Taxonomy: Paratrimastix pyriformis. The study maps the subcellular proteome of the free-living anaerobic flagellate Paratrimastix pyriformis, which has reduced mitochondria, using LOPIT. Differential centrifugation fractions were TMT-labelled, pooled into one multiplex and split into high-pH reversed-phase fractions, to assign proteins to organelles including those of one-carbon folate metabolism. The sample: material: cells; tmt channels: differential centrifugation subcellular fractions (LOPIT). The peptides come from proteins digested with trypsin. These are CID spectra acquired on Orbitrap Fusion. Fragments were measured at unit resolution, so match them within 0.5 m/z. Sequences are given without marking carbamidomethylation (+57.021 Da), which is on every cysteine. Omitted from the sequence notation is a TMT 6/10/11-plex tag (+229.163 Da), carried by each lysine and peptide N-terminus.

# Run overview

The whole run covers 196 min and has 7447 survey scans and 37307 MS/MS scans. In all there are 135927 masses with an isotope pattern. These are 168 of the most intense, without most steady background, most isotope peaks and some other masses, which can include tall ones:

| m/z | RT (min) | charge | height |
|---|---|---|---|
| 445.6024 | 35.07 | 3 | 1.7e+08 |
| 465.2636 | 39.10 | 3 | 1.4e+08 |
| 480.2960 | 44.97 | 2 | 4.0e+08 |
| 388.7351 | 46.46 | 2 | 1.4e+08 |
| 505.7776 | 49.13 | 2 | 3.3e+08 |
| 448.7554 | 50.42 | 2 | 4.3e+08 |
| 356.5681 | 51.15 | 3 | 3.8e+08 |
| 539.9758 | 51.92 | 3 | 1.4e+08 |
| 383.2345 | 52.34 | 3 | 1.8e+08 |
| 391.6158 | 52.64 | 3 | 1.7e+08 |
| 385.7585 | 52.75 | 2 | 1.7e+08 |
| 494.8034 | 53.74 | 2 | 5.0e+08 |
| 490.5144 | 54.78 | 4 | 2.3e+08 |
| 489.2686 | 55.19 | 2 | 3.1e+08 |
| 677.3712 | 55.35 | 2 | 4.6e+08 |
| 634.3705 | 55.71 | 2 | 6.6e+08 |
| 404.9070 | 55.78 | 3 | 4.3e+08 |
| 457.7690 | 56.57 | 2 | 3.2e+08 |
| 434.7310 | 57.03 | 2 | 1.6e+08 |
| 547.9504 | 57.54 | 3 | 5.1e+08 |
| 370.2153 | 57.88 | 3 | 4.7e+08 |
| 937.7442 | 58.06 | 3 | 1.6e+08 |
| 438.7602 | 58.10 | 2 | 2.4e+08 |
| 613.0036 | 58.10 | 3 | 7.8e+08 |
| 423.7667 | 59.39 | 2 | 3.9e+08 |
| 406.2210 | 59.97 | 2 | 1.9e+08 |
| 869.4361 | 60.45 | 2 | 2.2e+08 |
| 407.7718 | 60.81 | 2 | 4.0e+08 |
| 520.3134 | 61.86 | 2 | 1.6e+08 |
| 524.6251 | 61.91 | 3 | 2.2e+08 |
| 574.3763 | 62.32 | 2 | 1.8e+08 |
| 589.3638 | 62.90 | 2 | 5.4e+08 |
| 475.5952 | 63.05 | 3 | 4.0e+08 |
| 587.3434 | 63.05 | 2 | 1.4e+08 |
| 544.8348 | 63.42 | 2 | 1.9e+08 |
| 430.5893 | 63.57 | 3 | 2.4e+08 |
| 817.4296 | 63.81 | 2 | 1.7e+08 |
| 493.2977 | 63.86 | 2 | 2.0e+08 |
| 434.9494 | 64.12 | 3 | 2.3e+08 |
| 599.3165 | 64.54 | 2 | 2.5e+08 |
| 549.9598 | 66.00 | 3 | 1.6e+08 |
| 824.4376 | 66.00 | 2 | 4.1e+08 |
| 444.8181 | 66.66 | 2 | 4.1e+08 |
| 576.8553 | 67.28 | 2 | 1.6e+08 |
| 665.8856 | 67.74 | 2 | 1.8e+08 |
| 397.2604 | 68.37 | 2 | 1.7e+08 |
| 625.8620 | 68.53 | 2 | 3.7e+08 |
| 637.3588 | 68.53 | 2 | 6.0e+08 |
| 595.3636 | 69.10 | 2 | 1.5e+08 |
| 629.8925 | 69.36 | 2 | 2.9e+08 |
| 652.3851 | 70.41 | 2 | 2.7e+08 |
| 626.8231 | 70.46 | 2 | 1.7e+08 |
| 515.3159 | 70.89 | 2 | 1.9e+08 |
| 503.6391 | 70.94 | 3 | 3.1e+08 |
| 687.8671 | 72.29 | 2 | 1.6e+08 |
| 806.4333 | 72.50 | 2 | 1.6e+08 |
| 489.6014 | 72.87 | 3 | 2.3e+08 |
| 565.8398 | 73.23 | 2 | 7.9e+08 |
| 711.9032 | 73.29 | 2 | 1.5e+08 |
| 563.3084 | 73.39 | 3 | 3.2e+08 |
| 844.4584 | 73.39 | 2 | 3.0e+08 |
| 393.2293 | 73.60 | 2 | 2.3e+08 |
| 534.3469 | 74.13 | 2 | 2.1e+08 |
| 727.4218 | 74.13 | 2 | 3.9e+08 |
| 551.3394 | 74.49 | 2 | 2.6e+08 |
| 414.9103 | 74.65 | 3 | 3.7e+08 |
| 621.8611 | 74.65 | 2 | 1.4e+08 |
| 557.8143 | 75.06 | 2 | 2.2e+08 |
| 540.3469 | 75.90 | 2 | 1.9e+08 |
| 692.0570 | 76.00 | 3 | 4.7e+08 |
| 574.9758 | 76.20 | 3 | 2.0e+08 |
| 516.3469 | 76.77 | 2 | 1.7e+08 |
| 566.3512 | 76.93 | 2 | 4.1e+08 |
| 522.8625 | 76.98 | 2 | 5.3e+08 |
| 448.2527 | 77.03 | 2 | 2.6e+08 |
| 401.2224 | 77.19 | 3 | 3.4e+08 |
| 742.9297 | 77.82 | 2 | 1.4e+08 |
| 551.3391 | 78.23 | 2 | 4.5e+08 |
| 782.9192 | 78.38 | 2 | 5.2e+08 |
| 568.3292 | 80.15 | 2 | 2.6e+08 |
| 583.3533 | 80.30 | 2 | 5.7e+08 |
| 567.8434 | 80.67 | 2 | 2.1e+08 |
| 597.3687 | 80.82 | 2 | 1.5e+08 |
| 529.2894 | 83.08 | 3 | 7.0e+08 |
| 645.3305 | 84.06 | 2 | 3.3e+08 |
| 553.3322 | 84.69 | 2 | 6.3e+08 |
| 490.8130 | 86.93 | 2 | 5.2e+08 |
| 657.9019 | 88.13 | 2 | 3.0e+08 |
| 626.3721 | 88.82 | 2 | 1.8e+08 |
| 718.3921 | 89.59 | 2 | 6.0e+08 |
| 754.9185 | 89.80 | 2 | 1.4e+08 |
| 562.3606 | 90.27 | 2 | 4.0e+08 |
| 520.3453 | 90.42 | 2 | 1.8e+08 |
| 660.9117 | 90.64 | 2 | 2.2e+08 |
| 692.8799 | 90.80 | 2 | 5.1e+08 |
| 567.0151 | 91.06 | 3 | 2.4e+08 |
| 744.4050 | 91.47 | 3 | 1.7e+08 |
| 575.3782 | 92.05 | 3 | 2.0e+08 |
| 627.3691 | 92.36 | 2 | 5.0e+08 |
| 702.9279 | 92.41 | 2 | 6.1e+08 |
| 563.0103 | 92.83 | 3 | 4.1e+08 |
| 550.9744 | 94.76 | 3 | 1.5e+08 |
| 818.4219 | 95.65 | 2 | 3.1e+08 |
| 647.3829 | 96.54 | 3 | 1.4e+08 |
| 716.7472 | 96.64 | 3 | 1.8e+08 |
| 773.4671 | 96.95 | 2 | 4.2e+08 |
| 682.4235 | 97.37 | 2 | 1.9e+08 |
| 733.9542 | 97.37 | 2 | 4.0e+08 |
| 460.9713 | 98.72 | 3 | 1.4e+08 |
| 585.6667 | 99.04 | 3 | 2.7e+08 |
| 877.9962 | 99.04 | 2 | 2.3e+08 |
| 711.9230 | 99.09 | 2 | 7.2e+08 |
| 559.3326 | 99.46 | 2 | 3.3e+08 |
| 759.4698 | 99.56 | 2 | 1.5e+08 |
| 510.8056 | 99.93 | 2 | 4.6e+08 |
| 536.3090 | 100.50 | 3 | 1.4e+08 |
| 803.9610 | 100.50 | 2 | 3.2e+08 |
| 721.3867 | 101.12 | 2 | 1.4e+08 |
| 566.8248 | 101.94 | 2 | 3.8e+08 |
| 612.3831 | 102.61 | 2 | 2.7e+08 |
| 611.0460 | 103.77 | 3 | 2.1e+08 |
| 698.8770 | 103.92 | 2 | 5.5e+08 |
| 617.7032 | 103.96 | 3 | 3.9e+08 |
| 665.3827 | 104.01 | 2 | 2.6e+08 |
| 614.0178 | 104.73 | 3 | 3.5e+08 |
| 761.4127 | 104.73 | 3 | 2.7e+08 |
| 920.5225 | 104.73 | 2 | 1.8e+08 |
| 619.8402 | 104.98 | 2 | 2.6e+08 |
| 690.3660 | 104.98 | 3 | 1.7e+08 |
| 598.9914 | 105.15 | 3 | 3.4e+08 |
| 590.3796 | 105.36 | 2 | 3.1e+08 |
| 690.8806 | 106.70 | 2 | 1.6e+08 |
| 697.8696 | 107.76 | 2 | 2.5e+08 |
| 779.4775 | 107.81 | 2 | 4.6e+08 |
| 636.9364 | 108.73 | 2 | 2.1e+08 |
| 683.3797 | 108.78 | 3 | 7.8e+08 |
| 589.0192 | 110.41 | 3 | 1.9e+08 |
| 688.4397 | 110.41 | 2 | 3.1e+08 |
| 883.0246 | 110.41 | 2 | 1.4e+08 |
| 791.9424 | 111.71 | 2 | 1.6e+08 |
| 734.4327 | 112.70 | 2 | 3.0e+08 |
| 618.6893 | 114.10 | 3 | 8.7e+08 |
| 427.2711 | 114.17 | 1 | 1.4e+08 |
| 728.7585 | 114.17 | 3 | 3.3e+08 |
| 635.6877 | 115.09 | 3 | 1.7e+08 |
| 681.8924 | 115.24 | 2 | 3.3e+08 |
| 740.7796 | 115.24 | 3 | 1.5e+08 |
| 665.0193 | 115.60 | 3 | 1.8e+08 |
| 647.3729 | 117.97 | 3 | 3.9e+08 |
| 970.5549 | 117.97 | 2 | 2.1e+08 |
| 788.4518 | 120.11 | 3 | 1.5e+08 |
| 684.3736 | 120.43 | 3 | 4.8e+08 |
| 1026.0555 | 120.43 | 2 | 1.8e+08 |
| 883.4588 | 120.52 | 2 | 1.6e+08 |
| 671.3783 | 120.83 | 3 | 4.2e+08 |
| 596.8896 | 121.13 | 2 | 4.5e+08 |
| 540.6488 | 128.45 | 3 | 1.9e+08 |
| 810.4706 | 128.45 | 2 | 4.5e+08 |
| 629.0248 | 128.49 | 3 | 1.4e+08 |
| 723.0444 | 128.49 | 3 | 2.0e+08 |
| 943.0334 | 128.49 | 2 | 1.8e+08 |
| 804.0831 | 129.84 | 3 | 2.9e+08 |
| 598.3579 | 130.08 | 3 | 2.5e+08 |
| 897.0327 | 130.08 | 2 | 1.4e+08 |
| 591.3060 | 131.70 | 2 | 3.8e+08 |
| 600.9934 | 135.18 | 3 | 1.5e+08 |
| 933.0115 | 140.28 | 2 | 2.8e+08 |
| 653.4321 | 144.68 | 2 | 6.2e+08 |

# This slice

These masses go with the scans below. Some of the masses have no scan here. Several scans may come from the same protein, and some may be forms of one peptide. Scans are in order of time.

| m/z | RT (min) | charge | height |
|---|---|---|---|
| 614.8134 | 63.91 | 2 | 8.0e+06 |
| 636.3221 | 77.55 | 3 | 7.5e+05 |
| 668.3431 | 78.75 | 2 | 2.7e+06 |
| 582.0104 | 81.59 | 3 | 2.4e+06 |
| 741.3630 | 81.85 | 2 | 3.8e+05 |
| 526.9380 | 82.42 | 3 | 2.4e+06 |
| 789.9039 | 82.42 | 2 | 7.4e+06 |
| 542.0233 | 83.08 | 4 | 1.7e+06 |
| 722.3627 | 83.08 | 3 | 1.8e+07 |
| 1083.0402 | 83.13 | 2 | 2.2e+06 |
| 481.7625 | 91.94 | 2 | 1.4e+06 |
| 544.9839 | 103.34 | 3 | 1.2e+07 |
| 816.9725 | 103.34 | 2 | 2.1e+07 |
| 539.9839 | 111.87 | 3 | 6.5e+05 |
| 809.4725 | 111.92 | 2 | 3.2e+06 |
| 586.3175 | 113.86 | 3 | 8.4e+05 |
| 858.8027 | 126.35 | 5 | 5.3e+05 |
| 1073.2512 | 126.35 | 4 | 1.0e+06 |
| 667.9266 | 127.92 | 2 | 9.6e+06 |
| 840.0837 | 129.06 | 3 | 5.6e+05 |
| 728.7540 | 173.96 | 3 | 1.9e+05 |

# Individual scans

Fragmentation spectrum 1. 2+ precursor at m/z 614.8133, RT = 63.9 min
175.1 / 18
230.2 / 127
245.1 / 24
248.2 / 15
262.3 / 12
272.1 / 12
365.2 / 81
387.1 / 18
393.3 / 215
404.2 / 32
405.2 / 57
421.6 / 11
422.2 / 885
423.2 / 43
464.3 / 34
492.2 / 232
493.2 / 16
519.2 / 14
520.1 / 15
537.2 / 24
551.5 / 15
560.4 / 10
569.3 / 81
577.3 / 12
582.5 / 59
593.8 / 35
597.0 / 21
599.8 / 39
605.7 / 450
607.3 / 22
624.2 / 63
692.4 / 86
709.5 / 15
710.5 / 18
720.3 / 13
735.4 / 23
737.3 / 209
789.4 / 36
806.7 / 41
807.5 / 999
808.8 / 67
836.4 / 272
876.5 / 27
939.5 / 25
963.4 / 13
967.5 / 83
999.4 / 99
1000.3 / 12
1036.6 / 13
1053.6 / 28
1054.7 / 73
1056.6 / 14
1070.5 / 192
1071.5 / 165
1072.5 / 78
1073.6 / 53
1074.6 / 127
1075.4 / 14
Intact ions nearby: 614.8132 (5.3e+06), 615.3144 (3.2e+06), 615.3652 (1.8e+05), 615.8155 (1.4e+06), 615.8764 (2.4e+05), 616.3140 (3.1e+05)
Peak assignments:
175.1: y1
422.2: y3
537.2: y4
624.2: y5
737.3: y6
836.4: y7
393.3: b1
492.2: b2
692.4: b4
807.5: b5
967.5: b6
1054.7: b7
245.1: y2-NH3
404.2: y3-H2O
405.2: y3-NH3
607.3: y5-NH3
789.4: b5-H2O
1036.6: b7-H2O
365.2: a1
464.3: a2
939.5: a6
605.7: prec-H2O²⁺
423.2: y3 13C
493.2: b2 13C
Peptide: YVLSDCSR
Assignment confidence: 99%
Protein: Tenascin (PAPYR_951, A0ABQ8UT77)

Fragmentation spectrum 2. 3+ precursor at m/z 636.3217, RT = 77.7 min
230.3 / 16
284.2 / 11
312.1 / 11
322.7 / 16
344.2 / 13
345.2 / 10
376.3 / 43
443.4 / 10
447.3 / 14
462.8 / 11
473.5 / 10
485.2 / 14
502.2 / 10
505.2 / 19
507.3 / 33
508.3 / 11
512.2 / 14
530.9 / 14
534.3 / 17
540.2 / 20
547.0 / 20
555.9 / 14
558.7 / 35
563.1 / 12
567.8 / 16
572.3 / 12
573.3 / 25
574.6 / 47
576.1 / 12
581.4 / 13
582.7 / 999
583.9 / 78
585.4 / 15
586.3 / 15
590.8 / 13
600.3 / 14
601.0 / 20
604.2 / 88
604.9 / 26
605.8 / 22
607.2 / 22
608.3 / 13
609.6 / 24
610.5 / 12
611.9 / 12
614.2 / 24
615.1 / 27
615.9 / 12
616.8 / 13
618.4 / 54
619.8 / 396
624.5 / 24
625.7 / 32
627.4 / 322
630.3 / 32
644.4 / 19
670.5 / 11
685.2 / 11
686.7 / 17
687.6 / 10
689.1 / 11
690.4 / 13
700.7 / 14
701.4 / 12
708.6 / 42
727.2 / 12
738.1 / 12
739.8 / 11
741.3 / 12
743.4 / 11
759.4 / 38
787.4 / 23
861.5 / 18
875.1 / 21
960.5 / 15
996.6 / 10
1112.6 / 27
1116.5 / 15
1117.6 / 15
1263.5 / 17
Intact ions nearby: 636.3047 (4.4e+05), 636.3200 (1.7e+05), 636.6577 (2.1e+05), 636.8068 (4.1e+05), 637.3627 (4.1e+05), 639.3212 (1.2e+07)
Peak assignments:
376.3: y1
507.3: y2
627.4: y3-NH3
508.3: y2 13C
Peptide: NWGTAPYEDHMK
Assignment confidence: 95%
Protein: Dipeptidyl-peptidase 4 (PAPYR_119, A0ABQ8UZB7)

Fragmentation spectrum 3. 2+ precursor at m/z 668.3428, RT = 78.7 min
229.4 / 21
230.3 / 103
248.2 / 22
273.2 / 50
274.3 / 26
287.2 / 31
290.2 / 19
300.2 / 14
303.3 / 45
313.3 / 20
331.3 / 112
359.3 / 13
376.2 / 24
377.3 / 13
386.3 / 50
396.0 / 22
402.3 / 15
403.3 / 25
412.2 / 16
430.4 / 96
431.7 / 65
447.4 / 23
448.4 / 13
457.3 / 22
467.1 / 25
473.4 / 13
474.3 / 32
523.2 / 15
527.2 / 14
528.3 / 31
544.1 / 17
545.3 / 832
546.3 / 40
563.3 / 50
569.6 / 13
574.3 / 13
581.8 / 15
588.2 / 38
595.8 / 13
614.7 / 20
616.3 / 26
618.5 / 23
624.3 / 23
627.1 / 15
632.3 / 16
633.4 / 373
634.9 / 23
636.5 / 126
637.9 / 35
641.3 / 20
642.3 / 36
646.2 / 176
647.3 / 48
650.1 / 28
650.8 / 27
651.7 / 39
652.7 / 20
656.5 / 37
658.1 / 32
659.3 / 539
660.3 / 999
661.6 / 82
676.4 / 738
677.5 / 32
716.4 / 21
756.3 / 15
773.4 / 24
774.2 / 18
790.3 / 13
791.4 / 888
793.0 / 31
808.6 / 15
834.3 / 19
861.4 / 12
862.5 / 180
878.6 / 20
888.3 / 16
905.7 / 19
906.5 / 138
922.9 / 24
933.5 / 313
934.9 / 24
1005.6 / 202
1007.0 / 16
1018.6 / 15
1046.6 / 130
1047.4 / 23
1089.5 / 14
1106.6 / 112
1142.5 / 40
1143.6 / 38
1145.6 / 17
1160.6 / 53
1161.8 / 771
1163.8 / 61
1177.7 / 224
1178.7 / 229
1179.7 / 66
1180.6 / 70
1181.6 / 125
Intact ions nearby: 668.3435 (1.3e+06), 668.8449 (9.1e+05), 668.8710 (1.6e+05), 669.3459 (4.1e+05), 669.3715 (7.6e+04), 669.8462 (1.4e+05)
Peak assignments:
403.3: y3
474.3: y4
676.4: y6
791.4: y7
906.5: y8
1005.6: y9
331.3: b1
430.4: b2
660.3: b4
862.5: b6
933.5: b7
1046.6: b8
1161.8: b9
386.3: y3-NH3
457.3: y4-NH3
642.3: b4-H2O
303.3: a1
545.3: y5 or b3
659.3: prec-H2O²⁺
677.5: y6 13C
Peptide: TVDDMAAIDR
Assignment confidence: 99%
Protein: Dipeptidyl-peptidase 4 (PAPYR_119, A0ABQ8UZB7)

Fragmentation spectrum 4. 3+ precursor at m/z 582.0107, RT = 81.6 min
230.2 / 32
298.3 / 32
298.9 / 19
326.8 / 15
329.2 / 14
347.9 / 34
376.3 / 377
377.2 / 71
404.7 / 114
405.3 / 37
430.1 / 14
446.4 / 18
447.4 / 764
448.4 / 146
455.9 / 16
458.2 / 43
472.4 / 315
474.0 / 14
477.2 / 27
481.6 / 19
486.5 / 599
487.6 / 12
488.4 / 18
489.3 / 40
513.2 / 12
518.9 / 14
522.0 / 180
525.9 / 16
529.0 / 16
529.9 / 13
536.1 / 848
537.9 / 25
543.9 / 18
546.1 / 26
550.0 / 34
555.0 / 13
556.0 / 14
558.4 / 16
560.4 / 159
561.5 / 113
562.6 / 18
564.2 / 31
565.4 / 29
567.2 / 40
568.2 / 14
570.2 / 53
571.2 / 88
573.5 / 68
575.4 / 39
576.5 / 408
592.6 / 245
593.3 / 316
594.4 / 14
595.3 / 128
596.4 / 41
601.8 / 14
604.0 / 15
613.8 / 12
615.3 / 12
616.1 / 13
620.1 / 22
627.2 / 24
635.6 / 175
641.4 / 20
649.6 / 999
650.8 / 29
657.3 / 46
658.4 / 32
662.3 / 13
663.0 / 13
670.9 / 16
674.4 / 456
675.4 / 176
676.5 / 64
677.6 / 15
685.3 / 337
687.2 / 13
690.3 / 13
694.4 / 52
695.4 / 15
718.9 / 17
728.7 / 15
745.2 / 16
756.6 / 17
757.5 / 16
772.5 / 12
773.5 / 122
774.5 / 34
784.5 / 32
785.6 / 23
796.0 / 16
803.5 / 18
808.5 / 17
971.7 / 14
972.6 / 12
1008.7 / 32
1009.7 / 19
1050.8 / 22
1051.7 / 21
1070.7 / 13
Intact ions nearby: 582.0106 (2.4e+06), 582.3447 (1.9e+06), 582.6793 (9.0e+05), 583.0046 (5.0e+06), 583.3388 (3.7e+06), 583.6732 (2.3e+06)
Peak assignments:
376.3: y1
447.4: y2
560.4: y3
674.4: y4
773.5: y5
575.4: y9²⁺
458.2: b2
595.3: b3
298.3: b3²⁺
694.4: b4
404.7: b6²⁺
486.5: b7²⁺
536.1: b8²⁺
592.6: b9²⁺
649.6: b10²⁺
685.3: b11²⁺
635.6: y10-NH3²⁺
567.2: a3
377.2: y1 13C
448.4: y2 13C
596.4: b3 13C
675.4: y4 13C
695.4: b4 13C
774.5: y5 13C
Peptide: VEHVGGYVNLAK
Assignment confidence: 99%
Protein: RING-type domain-containing protein (PAPYR_4544, A0ABQ8UJU8)

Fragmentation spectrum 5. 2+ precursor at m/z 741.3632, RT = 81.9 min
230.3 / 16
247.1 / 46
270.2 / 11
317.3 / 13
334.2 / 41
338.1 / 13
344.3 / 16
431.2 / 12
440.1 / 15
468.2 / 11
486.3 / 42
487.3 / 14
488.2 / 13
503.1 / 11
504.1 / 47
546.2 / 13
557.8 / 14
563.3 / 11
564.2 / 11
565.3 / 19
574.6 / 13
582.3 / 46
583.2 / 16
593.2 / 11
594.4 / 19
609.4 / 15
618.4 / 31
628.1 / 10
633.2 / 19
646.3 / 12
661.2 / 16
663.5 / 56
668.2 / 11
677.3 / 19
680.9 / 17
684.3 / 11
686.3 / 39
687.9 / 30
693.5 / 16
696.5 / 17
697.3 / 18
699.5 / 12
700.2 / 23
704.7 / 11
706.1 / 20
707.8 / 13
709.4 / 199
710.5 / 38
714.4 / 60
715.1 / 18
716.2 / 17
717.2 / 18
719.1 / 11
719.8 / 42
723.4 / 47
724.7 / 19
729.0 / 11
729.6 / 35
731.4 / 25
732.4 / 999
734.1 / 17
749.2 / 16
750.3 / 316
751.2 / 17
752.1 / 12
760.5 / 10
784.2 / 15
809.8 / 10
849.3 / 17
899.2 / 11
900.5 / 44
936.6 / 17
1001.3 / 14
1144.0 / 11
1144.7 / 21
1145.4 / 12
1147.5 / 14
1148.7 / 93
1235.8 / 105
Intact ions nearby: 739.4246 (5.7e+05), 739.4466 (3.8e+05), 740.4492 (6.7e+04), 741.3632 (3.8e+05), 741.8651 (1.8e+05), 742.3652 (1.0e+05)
Peak assignments:
247.1: y2
334.2: y3
582.3: y5
750.3: y7
900.5: b8
1148.7: b10
1235.8: b11
714.4: b6-H2O
583.2: y5 13C
751.2: y7 13C
Peptide: ASSASVPATM[Oxidation]SPM
Assignment confidence: 99%
Protein: Tenascin (PAPYR_951, A0ABQ8UT77)

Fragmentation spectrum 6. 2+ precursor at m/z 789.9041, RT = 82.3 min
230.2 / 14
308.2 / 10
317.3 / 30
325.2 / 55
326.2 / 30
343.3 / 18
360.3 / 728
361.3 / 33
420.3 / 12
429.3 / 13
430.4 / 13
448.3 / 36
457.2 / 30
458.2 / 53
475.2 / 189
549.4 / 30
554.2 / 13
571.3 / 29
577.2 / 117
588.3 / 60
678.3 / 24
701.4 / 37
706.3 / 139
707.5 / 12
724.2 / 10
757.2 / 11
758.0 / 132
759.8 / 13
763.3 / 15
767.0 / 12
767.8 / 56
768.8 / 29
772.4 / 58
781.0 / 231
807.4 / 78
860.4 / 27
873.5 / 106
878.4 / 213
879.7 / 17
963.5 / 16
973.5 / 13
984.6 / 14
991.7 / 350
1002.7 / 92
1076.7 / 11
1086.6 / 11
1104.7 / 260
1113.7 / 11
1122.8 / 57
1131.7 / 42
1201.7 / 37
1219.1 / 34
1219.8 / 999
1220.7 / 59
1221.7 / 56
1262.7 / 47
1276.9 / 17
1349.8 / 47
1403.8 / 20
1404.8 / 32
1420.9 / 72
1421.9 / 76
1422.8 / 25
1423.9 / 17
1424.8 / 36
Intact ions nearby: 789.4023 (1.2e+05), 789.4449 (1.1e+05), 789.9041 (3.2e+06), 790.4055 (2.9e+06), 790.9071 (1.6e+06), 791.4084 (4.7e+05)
Peak assignments:
360.3: y3
475.2: y4
588.3: y5
701.4: y6
772.4: y7
873.5: y8
1002.7: y9
1131.7: y10
1262.7: y11
317.3: b1
448.3: b2
577.2: b3
706.3: b4
807.4: b5
878.4: b6
991.7: b7
1104.7: b8
1219.8: b9
1404.8: b11
457.2: y4-H2O
458.2: y4-NH3
571.3: y5-NH3
860.4: b6-H2O
1201.7: b9-H2O
549.4: a3
678.3: a4
781.0: prec-H2O²⁺
361.3: y3 13C
707.5: b4 13C
1220.7: b9 13C
Peptide: SMEETAILN[Deamidated]GQR
Assignment confidence: 98%
Protein: Dipeptidyl-peptidase 4 (PAPYR_119, A0ABQ8UZB7)

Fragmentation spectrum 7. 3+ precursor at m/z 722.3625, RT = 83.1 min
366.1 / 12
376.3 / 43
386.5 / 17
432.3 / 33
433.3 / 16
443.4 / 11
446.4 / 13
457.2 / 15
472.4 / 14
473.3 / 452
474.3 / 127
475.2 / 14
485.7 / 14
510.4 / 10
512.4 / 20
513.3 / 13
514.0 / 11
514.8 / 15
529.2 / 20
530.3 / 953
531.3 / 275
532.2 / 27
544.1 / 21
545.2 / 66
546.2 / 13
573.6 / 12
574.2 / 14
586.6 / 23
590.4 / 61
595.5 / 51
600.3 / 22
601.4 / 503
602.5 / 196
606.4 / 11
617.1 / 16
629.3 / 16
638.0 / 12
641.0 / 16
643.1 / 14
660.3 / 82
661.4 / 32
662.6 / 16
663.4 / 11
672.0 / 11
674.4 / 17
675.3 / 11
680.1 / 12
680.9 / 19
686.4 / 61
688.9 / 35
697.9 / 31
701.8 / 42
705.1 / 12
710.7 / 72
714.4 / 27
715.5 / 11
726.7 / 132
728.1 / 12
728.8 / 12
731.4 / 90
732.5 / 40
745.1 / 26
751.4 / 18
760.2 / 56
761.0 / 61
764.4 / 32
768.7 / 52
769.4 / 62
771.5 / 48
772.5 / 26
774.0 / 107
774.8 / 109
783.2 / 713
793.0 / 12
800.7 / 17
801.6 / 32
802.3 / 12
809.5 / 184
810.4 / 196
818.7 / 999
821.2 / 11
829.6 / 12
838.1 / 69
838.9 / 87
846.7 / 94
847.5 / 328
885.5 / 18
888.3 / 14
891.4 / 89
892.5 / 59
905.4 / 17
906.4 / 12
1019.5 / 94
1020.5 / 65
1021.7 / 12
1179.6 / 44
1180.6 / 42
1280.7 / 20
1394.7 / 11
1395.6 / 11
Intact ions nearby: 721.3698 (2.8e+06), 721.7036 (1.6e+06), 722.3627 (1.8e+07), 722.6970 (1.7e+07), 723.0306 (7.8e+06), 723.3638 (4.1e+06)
Peak assignments:
376.3: y1
473.3: y2
530.3: y3
601.4: y4
714.4: y5
771.5: y6
432.3: b2
545.2: b3
660.3: b4
731.4: b5
891.4: b6
1019.5: b7
1179.6: b8
590.4: b8²⁺
697.9: b10²⁺
726.7: b11²⁺
783.2: b12²⁺
818.7: b13²⁺
846.7: b14²⁺
512.4: y3-H2O
688.9: b10-H2O²⁺
774.0: b12-H2O²⁺
809.5: b13-H2O²⁺
474.3: y2 13C
531.3: y3 13C
546.2: b3 13C
602.5: y4 13C
661.4: b4 13C
715.5: y5 13C
732.5: b5 13C
772.5: y6 13C
892.5: b6 13C
1020.5: b7 13C
Peptide: SDLDACQCTNGLAGPK
Assignment confidence: 99%
Protein: Tenascin (PAPYR_951, A0ABQ8UT77)

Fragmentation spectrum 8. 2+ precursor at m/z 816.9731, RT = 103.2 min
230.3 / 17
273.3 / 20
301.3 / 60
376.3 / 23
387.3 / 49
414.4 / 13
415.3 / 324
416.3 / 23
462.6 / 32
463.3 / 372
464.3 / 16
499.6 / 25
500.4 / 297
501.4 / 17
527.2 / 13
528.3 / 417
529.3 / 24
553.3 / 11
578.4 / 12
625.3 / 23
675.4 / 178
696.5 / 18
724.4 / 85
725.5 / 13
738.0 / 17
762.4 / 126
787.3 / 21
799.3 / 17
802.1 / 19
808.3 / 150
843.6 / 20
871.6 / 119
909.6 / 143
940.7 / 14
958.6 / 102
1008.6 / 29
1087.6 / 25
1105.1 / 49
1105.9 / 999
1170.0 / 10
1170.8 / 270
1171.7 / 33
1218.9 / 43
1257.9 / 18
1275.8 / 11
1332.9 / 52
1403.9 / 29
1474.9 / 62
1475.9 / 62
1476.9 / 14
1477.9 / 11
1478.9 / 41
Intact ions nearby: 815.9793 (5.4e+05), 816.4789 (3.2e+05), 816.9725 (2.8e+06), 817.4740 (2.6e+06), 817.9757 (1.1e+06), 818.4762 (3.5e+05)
Peak assignments:
376.3: y1
463.3: y2
578.4: y3
675.4: y4
762.4: y5
909.6: y6
1008.6: y7
1105.9: y8
1218.9: y9
1332.9: y10
301.3: b1
415.3: b2
528.3: b3
625.3: b4
724.4: b5
871.6: b6
958.6: b7
1170.8: b9
1087.6: y8-H2O
940.7: b7-H2O
273.3: a1
387.3: a2
500.4: a3
843.6: a6
808.3: prec-H2O²⁺
416.3: b2 13C
464.3: y2 13C
529.3: b3 13C
725.5: b5 13C
1171.7: b9 13C
Peptide: ANIPVFSPDSK
Assignment confidence: 99%
Protein: Dipeptidyl-peptidase 4 (PAPYR_119, A0ABQ8UZB7)

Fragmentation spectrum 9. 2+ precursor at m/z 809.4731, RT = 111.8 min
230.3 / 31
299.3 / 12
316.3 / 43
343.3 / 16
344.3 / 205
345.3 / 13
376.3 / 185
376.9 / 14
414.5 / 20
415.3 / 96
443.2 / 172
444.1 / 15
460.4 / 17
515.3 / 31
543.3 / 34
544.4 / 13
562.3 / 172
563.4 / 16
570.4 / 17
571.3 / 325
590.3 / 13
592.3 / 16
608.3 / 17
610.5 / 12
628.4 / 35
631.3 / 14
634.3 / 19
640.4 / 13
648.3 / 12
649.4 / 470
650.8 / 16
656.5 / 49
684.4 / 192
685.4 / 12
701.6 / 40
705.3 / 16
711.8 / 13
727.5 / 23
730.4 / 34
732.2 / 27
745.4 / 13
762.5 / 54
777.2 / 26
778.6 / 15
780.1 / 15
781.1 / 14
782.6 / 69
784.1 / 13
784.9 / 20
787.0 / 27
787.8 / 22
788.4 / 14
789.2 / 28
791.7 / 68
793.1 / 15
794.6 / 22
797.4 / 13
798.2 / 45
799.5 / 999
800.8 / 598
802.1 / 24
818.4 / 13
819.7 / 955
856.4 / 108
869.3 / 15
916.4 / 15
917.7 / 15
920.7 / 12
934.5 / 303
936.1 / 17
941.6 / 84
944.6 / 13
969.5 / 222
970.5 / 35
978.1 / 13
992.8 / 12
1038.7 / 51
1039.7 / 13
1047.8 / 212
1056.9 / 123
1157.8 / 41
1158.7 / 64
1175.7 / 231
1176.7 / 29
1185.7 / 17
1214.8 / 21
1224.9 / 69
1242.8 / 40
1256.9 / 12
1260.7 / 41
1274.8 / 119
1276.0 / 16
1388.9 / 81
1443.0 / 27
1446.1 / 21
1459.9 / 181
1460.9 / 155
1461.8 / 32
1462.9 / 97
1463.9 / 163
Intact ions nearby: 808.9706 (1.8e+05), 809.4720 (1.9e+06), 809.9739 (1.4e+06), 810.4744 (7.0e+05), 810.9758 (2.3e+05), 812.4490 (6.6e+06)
Peak assignments:
376.3: y1
562.3: y2
649.4: y3
762.5: y4
819.7: y5
934.5: y6
1047.8: y7
1175.7: y8
1274.8: y9
344.3: b1
443.2: b2
571.3: b3
684.4: b4
799.5: b5
856.4: b6
969.5: b7
1242.8: b9
1157.8: y8-H2O
1158.7: y8-NH3
782.6: b5-NH3
1038.7: b8-H2O
316.3: a1
415.3: a2
543.3: a3
656.5: a4
941.6: a7
800.8: prec-H2O²⁺
444.1: b2 13C
563.4: y2 13C
685.4: b4 13C
970.5: b7 13C
1176.7: y8 13C
1276.0: y9 13C
Peptide: NVQIDGISWK
Assignment confidence: 99%
Protein: Deoxyribonuclease II family protein (PAPYR_2179, A0ABQ8UXV4)

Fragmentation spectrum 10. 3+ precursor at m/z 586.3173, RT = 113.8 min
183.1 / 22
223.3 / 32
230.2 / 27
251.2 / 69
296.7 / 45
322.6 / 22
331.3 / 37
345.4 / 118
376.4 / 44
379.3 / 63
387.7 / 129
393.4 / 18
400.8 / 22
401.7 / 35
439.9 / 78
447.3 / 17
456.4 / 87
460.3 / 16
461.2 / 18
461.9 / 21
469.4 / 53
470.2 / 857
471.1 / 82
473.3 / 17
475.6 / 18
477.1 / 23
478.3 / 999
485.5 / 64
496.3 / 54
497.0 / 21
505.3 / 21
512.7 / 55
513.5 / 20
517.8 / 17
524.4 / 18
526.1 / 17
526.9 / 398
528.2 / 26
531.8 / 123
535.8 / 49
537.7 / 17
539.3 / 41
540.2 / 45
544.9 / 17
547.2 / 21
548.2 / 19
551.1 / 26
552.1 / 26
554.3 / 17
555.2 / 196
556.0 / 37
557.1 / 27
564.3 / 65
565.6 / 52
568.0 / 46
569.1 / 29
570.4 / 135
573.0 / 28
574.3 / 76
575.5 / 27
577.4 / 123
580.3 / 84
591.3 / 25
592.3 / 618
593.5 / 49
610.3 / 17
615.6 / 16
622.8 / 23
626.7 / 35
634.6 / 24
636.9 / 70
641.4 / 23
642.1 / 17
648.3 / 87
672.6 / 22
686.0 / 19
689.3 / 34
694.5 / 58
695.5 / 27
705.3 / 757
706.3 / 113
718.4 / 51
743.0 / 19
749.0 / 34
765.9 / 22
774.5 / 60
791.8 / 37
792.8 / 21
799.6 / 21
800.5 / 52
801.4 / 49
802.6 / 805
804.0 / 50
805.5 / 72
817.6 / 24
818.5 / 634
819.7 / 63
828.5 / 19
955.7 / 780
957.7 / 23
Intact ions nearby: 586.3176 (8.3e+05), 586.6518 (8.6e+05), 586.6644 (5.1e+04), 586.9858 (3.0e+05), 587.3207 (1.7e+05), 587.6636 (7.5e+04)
Peak assignments:
648.3: y4
705.3: y5
818.5: y6
955.7: y7
331.3: b1
592.3: b3
345.4: b4²⁺
802.6: b5
470.2: b6²⁺
526.9: b7²⁺
555.2: b8²⁺
636.9: b9²⁺
478.3: b2 or y7²⁺
580.3: prec-H2O³⁺
593.5: b3 13C
706.3: y5 13C
Peptide: TFNPIHLGYYFR
Assignment confidence: 99%
Protein: Deoxyribonuclease II family protein (PAPYR_2179, A0ABQ8UXV4)

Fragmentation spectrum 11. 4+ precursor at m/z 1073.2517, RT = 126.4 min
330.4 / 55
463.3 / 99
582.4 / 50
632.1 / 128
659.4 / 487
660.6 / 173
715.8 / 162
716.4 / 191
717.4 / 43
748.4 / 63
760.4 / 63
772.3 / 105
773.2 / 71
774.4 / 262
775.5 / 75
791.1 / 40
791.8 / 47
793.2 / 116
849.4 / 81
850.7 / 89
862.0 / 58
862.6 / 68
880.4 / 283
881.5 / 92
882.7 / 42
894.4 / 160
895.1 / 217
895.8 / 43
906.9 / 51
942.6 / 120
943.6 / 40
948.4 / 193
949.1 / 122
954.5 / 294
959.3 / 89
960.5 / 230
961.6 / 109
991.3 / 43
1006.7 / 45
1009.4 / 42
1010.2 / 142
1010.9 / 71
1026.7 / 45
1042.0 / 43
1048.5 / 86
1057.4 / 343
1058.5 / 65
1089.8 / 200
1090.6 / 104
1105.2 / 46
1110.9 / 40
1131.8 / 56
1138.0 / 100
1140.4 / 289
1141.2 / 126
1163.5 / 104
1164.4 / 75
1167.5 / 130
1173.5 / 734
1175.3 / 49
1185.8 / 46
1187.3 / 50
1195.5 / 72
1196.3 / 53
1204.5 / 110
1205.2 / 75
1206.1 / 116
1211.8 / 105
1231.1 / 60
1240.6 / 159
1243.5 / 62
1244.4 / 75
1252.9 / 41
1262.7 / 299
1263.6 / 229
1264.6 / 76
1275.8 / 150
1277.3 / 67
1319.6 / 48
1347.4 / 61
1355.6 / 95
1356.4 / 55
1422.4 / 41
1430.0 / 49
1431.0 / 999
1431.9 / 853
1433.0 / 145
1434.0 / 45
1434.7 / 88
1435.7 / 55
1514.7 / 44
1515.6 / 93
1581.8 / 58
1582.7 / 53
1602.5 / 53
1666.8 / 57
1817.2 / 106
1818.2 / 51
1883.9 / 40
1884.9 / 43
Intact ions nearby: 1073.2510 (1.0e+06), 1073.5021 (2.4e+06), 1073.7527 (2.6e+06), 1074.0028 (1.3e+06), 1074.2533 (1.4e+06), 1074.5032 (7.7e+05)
Peak assignments:
463.3: y2
659.4: y4
330.4: y4²⁺
774.4: y5
960.5: y6
1089.8: y14²⁺
1140.4: y15²⁺
1204.5: y16²⁺
850.7: y18³⁺
1355.6: y19²⁺
1514.7: y22²⁺
793.2: b4
880.4: b5
1163.5: b7
1262.7: b8
1319.6: b9
1434.7: b10
1581.8: b11
1883.9: b14
1057.4: b16²⁺
942.6: y6-H2O or b14²⁺
1431.0: b20²⁺ or y10
660.6: y4 13C
775.5: y5 13C
881.5: b5 13C
961.6: y6 13C
1164.4: b7 13C
1263.6: b8 13C
1435.7: b10 13C
1582.7: b11 13C
1884.9: b14 13C
Peptide: CDCQSPWVGDFCAAQTCTEKPNMQWDPVSK
Assignment confidence: 99%
Protein: Tenascin (PAPYR_951, A0ABQ8UT77)

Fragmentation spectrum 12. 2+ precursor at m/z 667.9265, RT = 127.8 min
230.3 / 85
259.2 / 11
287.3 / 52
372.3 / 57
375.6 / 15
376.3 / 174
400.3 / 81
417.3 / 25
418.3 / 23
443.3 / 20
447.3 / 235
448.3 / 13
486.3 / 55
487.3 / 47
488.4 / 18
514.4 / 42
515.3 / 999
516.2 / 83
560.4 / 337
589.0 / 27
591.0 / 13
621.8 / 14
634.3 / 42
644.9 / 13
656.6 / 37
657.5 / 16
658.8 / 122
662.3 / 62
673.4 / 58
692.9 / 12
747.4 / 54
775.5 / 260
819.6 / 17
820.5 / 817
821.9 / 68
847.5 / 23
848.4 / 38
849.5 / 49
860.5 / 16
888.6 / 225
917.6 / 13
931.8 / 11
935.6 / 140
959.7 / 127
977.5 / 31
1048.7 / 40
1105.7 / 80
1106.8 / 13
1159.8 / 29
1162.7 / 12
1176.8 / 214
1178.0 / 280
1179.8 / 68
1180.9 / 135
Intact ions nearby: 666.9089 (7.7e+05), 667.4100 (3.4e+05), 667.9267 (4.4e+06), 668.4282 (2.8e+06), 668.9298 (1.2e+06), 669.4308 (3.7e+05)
Peak assignments:
376.3: y1
447.3: y2
560.4: y3
673.4: y4
820.5: y5
935.6: y6
1048.7: y7
287.3: b1
400.3: b2
515.3: b3
662.3: b4
775.5: b5
888.6: b6
959.7: b7
656.6: y4-NH3
917.6: y6-H2O
259.2: a1
372.3: a2
634.3: a4
747.4: a5
658.8: prec-H2O²⁺
448.3: y2 13C
516.2: b3 13C
657.5: y4-NH3 13C
Peptide: GLDFILAK
Assignment confidence: 99%
Protein: Dipeptidyl-peptidase 4 (PAPYR_119, A0ABQ8UZB7)

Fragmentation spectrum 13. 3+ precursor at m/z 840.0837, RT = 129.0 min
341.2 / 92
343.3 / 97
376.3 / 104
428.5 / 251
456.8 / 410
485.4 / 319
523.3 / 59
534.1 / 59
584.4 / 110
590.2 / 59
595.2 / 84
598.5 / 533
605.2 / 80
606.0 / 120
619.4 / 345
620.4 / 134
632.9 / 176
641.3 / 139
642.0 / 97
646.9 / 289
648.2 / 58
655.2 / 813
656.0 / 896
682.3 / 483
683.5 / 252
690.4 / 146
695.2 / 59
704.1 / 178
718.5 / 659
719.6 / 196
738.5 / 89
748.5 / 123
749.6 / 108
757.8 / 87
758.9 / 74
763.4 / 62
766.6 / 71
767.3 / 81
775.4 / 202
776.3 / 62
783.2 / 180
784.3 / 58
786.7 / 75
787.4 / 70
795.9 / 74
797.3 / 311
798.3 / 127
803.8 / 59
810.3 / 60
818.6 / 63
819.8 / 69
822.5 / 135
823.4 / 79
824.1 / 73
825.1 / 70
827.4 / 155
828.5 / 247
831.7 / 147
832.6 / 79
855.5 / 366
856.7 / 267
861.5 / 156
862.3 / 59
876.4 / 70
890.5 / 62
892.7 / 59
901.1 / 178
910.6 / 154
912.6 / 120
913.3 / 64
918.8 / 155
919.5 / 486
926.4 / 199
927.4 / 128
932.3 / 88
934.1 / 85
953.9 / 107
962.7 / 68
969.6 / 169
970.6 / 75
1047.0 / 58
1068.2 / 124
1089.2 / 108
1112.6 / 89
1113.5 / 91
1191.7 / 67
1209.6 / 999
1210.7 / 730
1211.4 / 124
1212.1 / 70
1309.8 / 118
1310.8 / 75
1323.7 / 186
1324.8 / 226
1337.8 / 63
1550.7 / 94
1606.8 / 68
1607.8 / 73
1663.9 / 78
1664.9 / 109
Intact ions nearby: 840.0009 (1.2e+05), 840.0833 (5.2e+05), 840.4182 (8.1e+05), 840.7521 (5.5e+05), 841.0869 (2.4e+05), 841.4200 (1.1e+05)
Peak assignments:
682.3: y5
926.4: y7
1112.6: y8
1209.6: y9
605.2: y9²⁺
1323.7: y10
775.4: y12²⁺
1606.8: y13
803.8: y13²⁺
1663.9: y14
901.1: y15²⁺
343.3: b1
619.4: b3
718.5: b4
855.5: b5
912.6: b6
456.8: b6²⁺
969.6: b7
485.4: b7²⁺
534.1: b8²⁺
598.5: b9²⁺
1309.8: b10
655.2: b10²⁺
704.1: b11²⁺
861.5: b13²⁺
962.7: b15²⁺
428.5: b5²⁺ or a2
595.2: y4 or y15-H2O³⁺
797.3: y6 or b12²⁺
620.4: b3 13C
683.5: y5 13C
719.6: b4 13C
927.4: y7 13C
970.6: b7 13C
1210.7: y9 13C
1310.8: b10 13C
1607.8: y13 13C
Peptide: ILYVHGGPENPWEDSWSFR
Assignment confidence: 99%
Protein: Dipeptidyl-peptidase 4 (PAPYR_119, A0ABQ8UZB7)

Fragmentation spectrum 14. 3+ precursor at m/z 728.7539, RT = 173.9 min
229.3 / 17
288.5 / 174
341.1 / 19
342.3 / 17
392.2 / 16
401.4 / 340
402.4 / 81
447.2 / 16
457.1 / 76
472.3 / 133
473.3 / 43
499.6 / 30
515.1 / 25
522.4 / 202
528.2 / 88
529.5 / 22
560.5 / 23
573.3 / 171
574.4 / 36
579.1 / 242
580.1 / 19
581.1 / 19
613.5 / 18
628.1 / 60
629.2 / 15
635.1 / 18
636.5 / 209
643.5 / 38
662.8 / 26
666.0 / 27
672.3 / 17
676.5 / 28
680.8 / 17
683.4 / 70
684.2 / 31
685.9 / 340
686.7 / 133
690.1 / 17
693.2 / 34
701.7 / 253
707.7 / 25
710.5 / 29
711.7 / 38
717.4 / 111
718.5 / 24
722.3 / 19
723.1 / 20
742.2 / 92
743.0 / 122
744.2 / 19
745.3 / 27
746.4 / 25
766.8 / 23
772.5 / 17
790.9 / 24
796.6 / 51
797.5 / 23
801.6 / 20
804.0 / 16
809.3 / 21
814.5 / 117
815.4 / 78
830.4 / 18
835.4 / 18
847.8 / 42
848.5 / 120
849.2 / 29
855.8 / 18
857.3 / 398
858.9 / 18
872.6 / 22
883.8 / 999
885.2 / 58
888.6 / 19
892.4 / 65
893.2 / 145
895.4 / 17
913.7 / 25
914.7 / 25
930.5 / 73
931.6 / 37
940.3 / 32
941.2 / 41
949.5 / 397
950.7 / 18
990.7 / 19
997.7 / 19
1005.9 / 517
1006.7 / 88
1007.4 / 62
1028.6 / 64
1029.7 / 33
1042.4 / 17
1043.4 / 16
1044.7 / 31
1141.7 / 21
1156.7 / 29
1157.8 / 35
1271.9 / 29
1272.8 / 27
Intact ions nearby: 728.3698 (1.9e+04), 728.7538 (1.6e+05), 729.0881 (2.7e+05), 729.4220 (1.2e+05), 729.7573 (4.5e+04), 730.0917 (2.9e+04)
Peak assignments:
401.4: y3
472.3: y4
573.3: y5
701.7: y6
814.5: y7
913.7: y8
1028.6: y9
515.1: y9²⁺
1141.7: y10
528.2: b3
643.5: b4
930.5: b7
522.4: b8²⁺
1156.7: b9
579.1: b9²⁺
636.5: b10²⁺
685.9: b11²⁺
742.2: b12²⁺
857.3: b14²⁺
949.5: b16²⁺
1005.9: b17²⁺
796.6: y7-H2O
883.8: b15-H2O²⁺
402.4: y3 13C
473.3: y4 13C
574.4: y5 13C
797.5: y7-H2O 13C
815.4: y7 13C
931.6: b7 13C
1029.7: y9 13C
Peptide: QVADGTELLDVLQTALIR
Assignment confidence: 99%
Protein: Uncharacterized protein (PAPYR_2837, A0ABQ8UP65)

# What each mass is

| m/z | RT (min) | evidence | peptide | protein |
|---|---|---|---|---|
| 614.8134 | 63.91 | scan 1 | YVLSDCSR | Tenascin (A0ABQ8UT77) |
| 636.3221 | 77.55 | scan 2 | NWGTAPYEDHMK | Dipeptidyl-peptidase 4 (A0ABQ8UZB7) |
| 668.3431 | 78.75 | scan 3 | TVDDMAAIDR | Dipeptidyl-peptidase 4 (A0ABQ8UZB7) |
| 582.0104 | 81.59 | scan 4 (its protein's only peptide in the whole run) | VEHVGGYVNLAK | RING-type domain-containing protein (A0ABQ8UJU8) (rests on one peptide) |
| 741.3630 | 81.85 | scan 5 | ASSASVPATM[Oxidation]SPM | Tenascin (A0ABQ8UT77) |
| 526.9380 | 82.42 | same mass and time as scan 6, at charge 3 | SMEETAILN[Deamidated]GQR | Dipeptidyl-peptidase 4 (A0ABQ8UZB7) |
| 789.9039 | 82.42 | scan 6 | SMEETAILN[Deamidated]GQR | Dipeptidyl-peptidase 4 (A0ABQ8UZB7) |
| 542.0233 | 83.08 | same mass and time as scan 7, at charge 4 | SDLDACQCTNGLAGPK | Tenascin (A0ABQ8UT77) |
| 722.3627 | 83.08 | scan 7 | SDLDACQCTNGLAGPK | Tenascin (A0ABQ8UT77) |
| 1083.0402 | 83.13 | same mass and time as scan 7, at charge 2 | SDLDACQCTNGLAGPK | Tenascin (A0ABQ8UT77) |
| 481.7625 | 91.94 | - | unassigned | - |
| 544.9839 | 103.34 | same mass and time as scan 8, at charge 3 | ANIPVFSPDSK | Dipeptidyl-peptidase 4 (A0ABQ8UZB7) |
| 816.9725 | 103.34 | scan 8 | ANIPVFSPDSK | Dipeptidyl-peptidase 4 (A0ABQ8UZB7) |
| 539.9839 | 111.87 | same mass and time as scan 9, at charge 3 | NVQIDGISWK | Deoxyribonuclease II family protein (A0ABQ8UXV4) |
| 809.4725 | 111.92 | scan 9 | NVQIDGISWK | Deoxyribonuclease II family protein (A0ABQ8UXV4) |
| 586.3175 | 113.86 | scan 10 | TFNPIHLGYYFR | Deoxyribonuclease II family protein (A0ABQ8UXV4) |
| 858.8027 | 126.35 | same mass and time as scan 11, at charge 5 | CDCQSPWVGDFCAAQTCTEKPNMQWDPVSK | Tenascin (A0ABQ8UT77) |
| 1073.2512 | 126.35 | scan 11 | CDCQSPWVGDFCAAQTCTEKPNMQWDPVSK | Tenascin (A0ABQ8UT77) |
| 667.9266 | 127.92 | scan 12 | GLDFILAK | Dipeptidyl-peptidase 4 (A0ABQ8UZB7) |
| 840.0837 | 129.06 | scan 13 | ILYVHGGPENPWEDSWSFR | Dipeptidyl-peptidase 4 (A0ABQ8UZB7) |
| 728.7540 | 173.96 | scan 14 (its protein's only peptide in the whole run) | QVADGTELLDVLQTALIR | Uncharacterized protein (A0ABQ8UP65) (rests on one peptide) |

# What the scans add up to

- Scans 1, 5, 7 and 11: 4 peptides of Tenascin (PAPYR_951, A0ABQ8UT77). These scans cover residues 3162-3169, 3262-3291, 3440-3455 and 3528-3540 of its 3574 residues.
- Scans 2, 3, 6, 8, 12 and 13: 6 peptides of Dipeptidyl-peptidase 4 (PAPYR_119, A0ABQ8UZB7). These scans cover residues 22-31, 150-161, 287-297, 486-504 and 539-558 of its 741 residues.
- Scans 9 and 10: 2 peptides of Deoxyribonuclease II family protein (PAPYR_2179, A0ABQ8UXV4). These scans cover residues 423-434 and 565-574 of its 633 residues.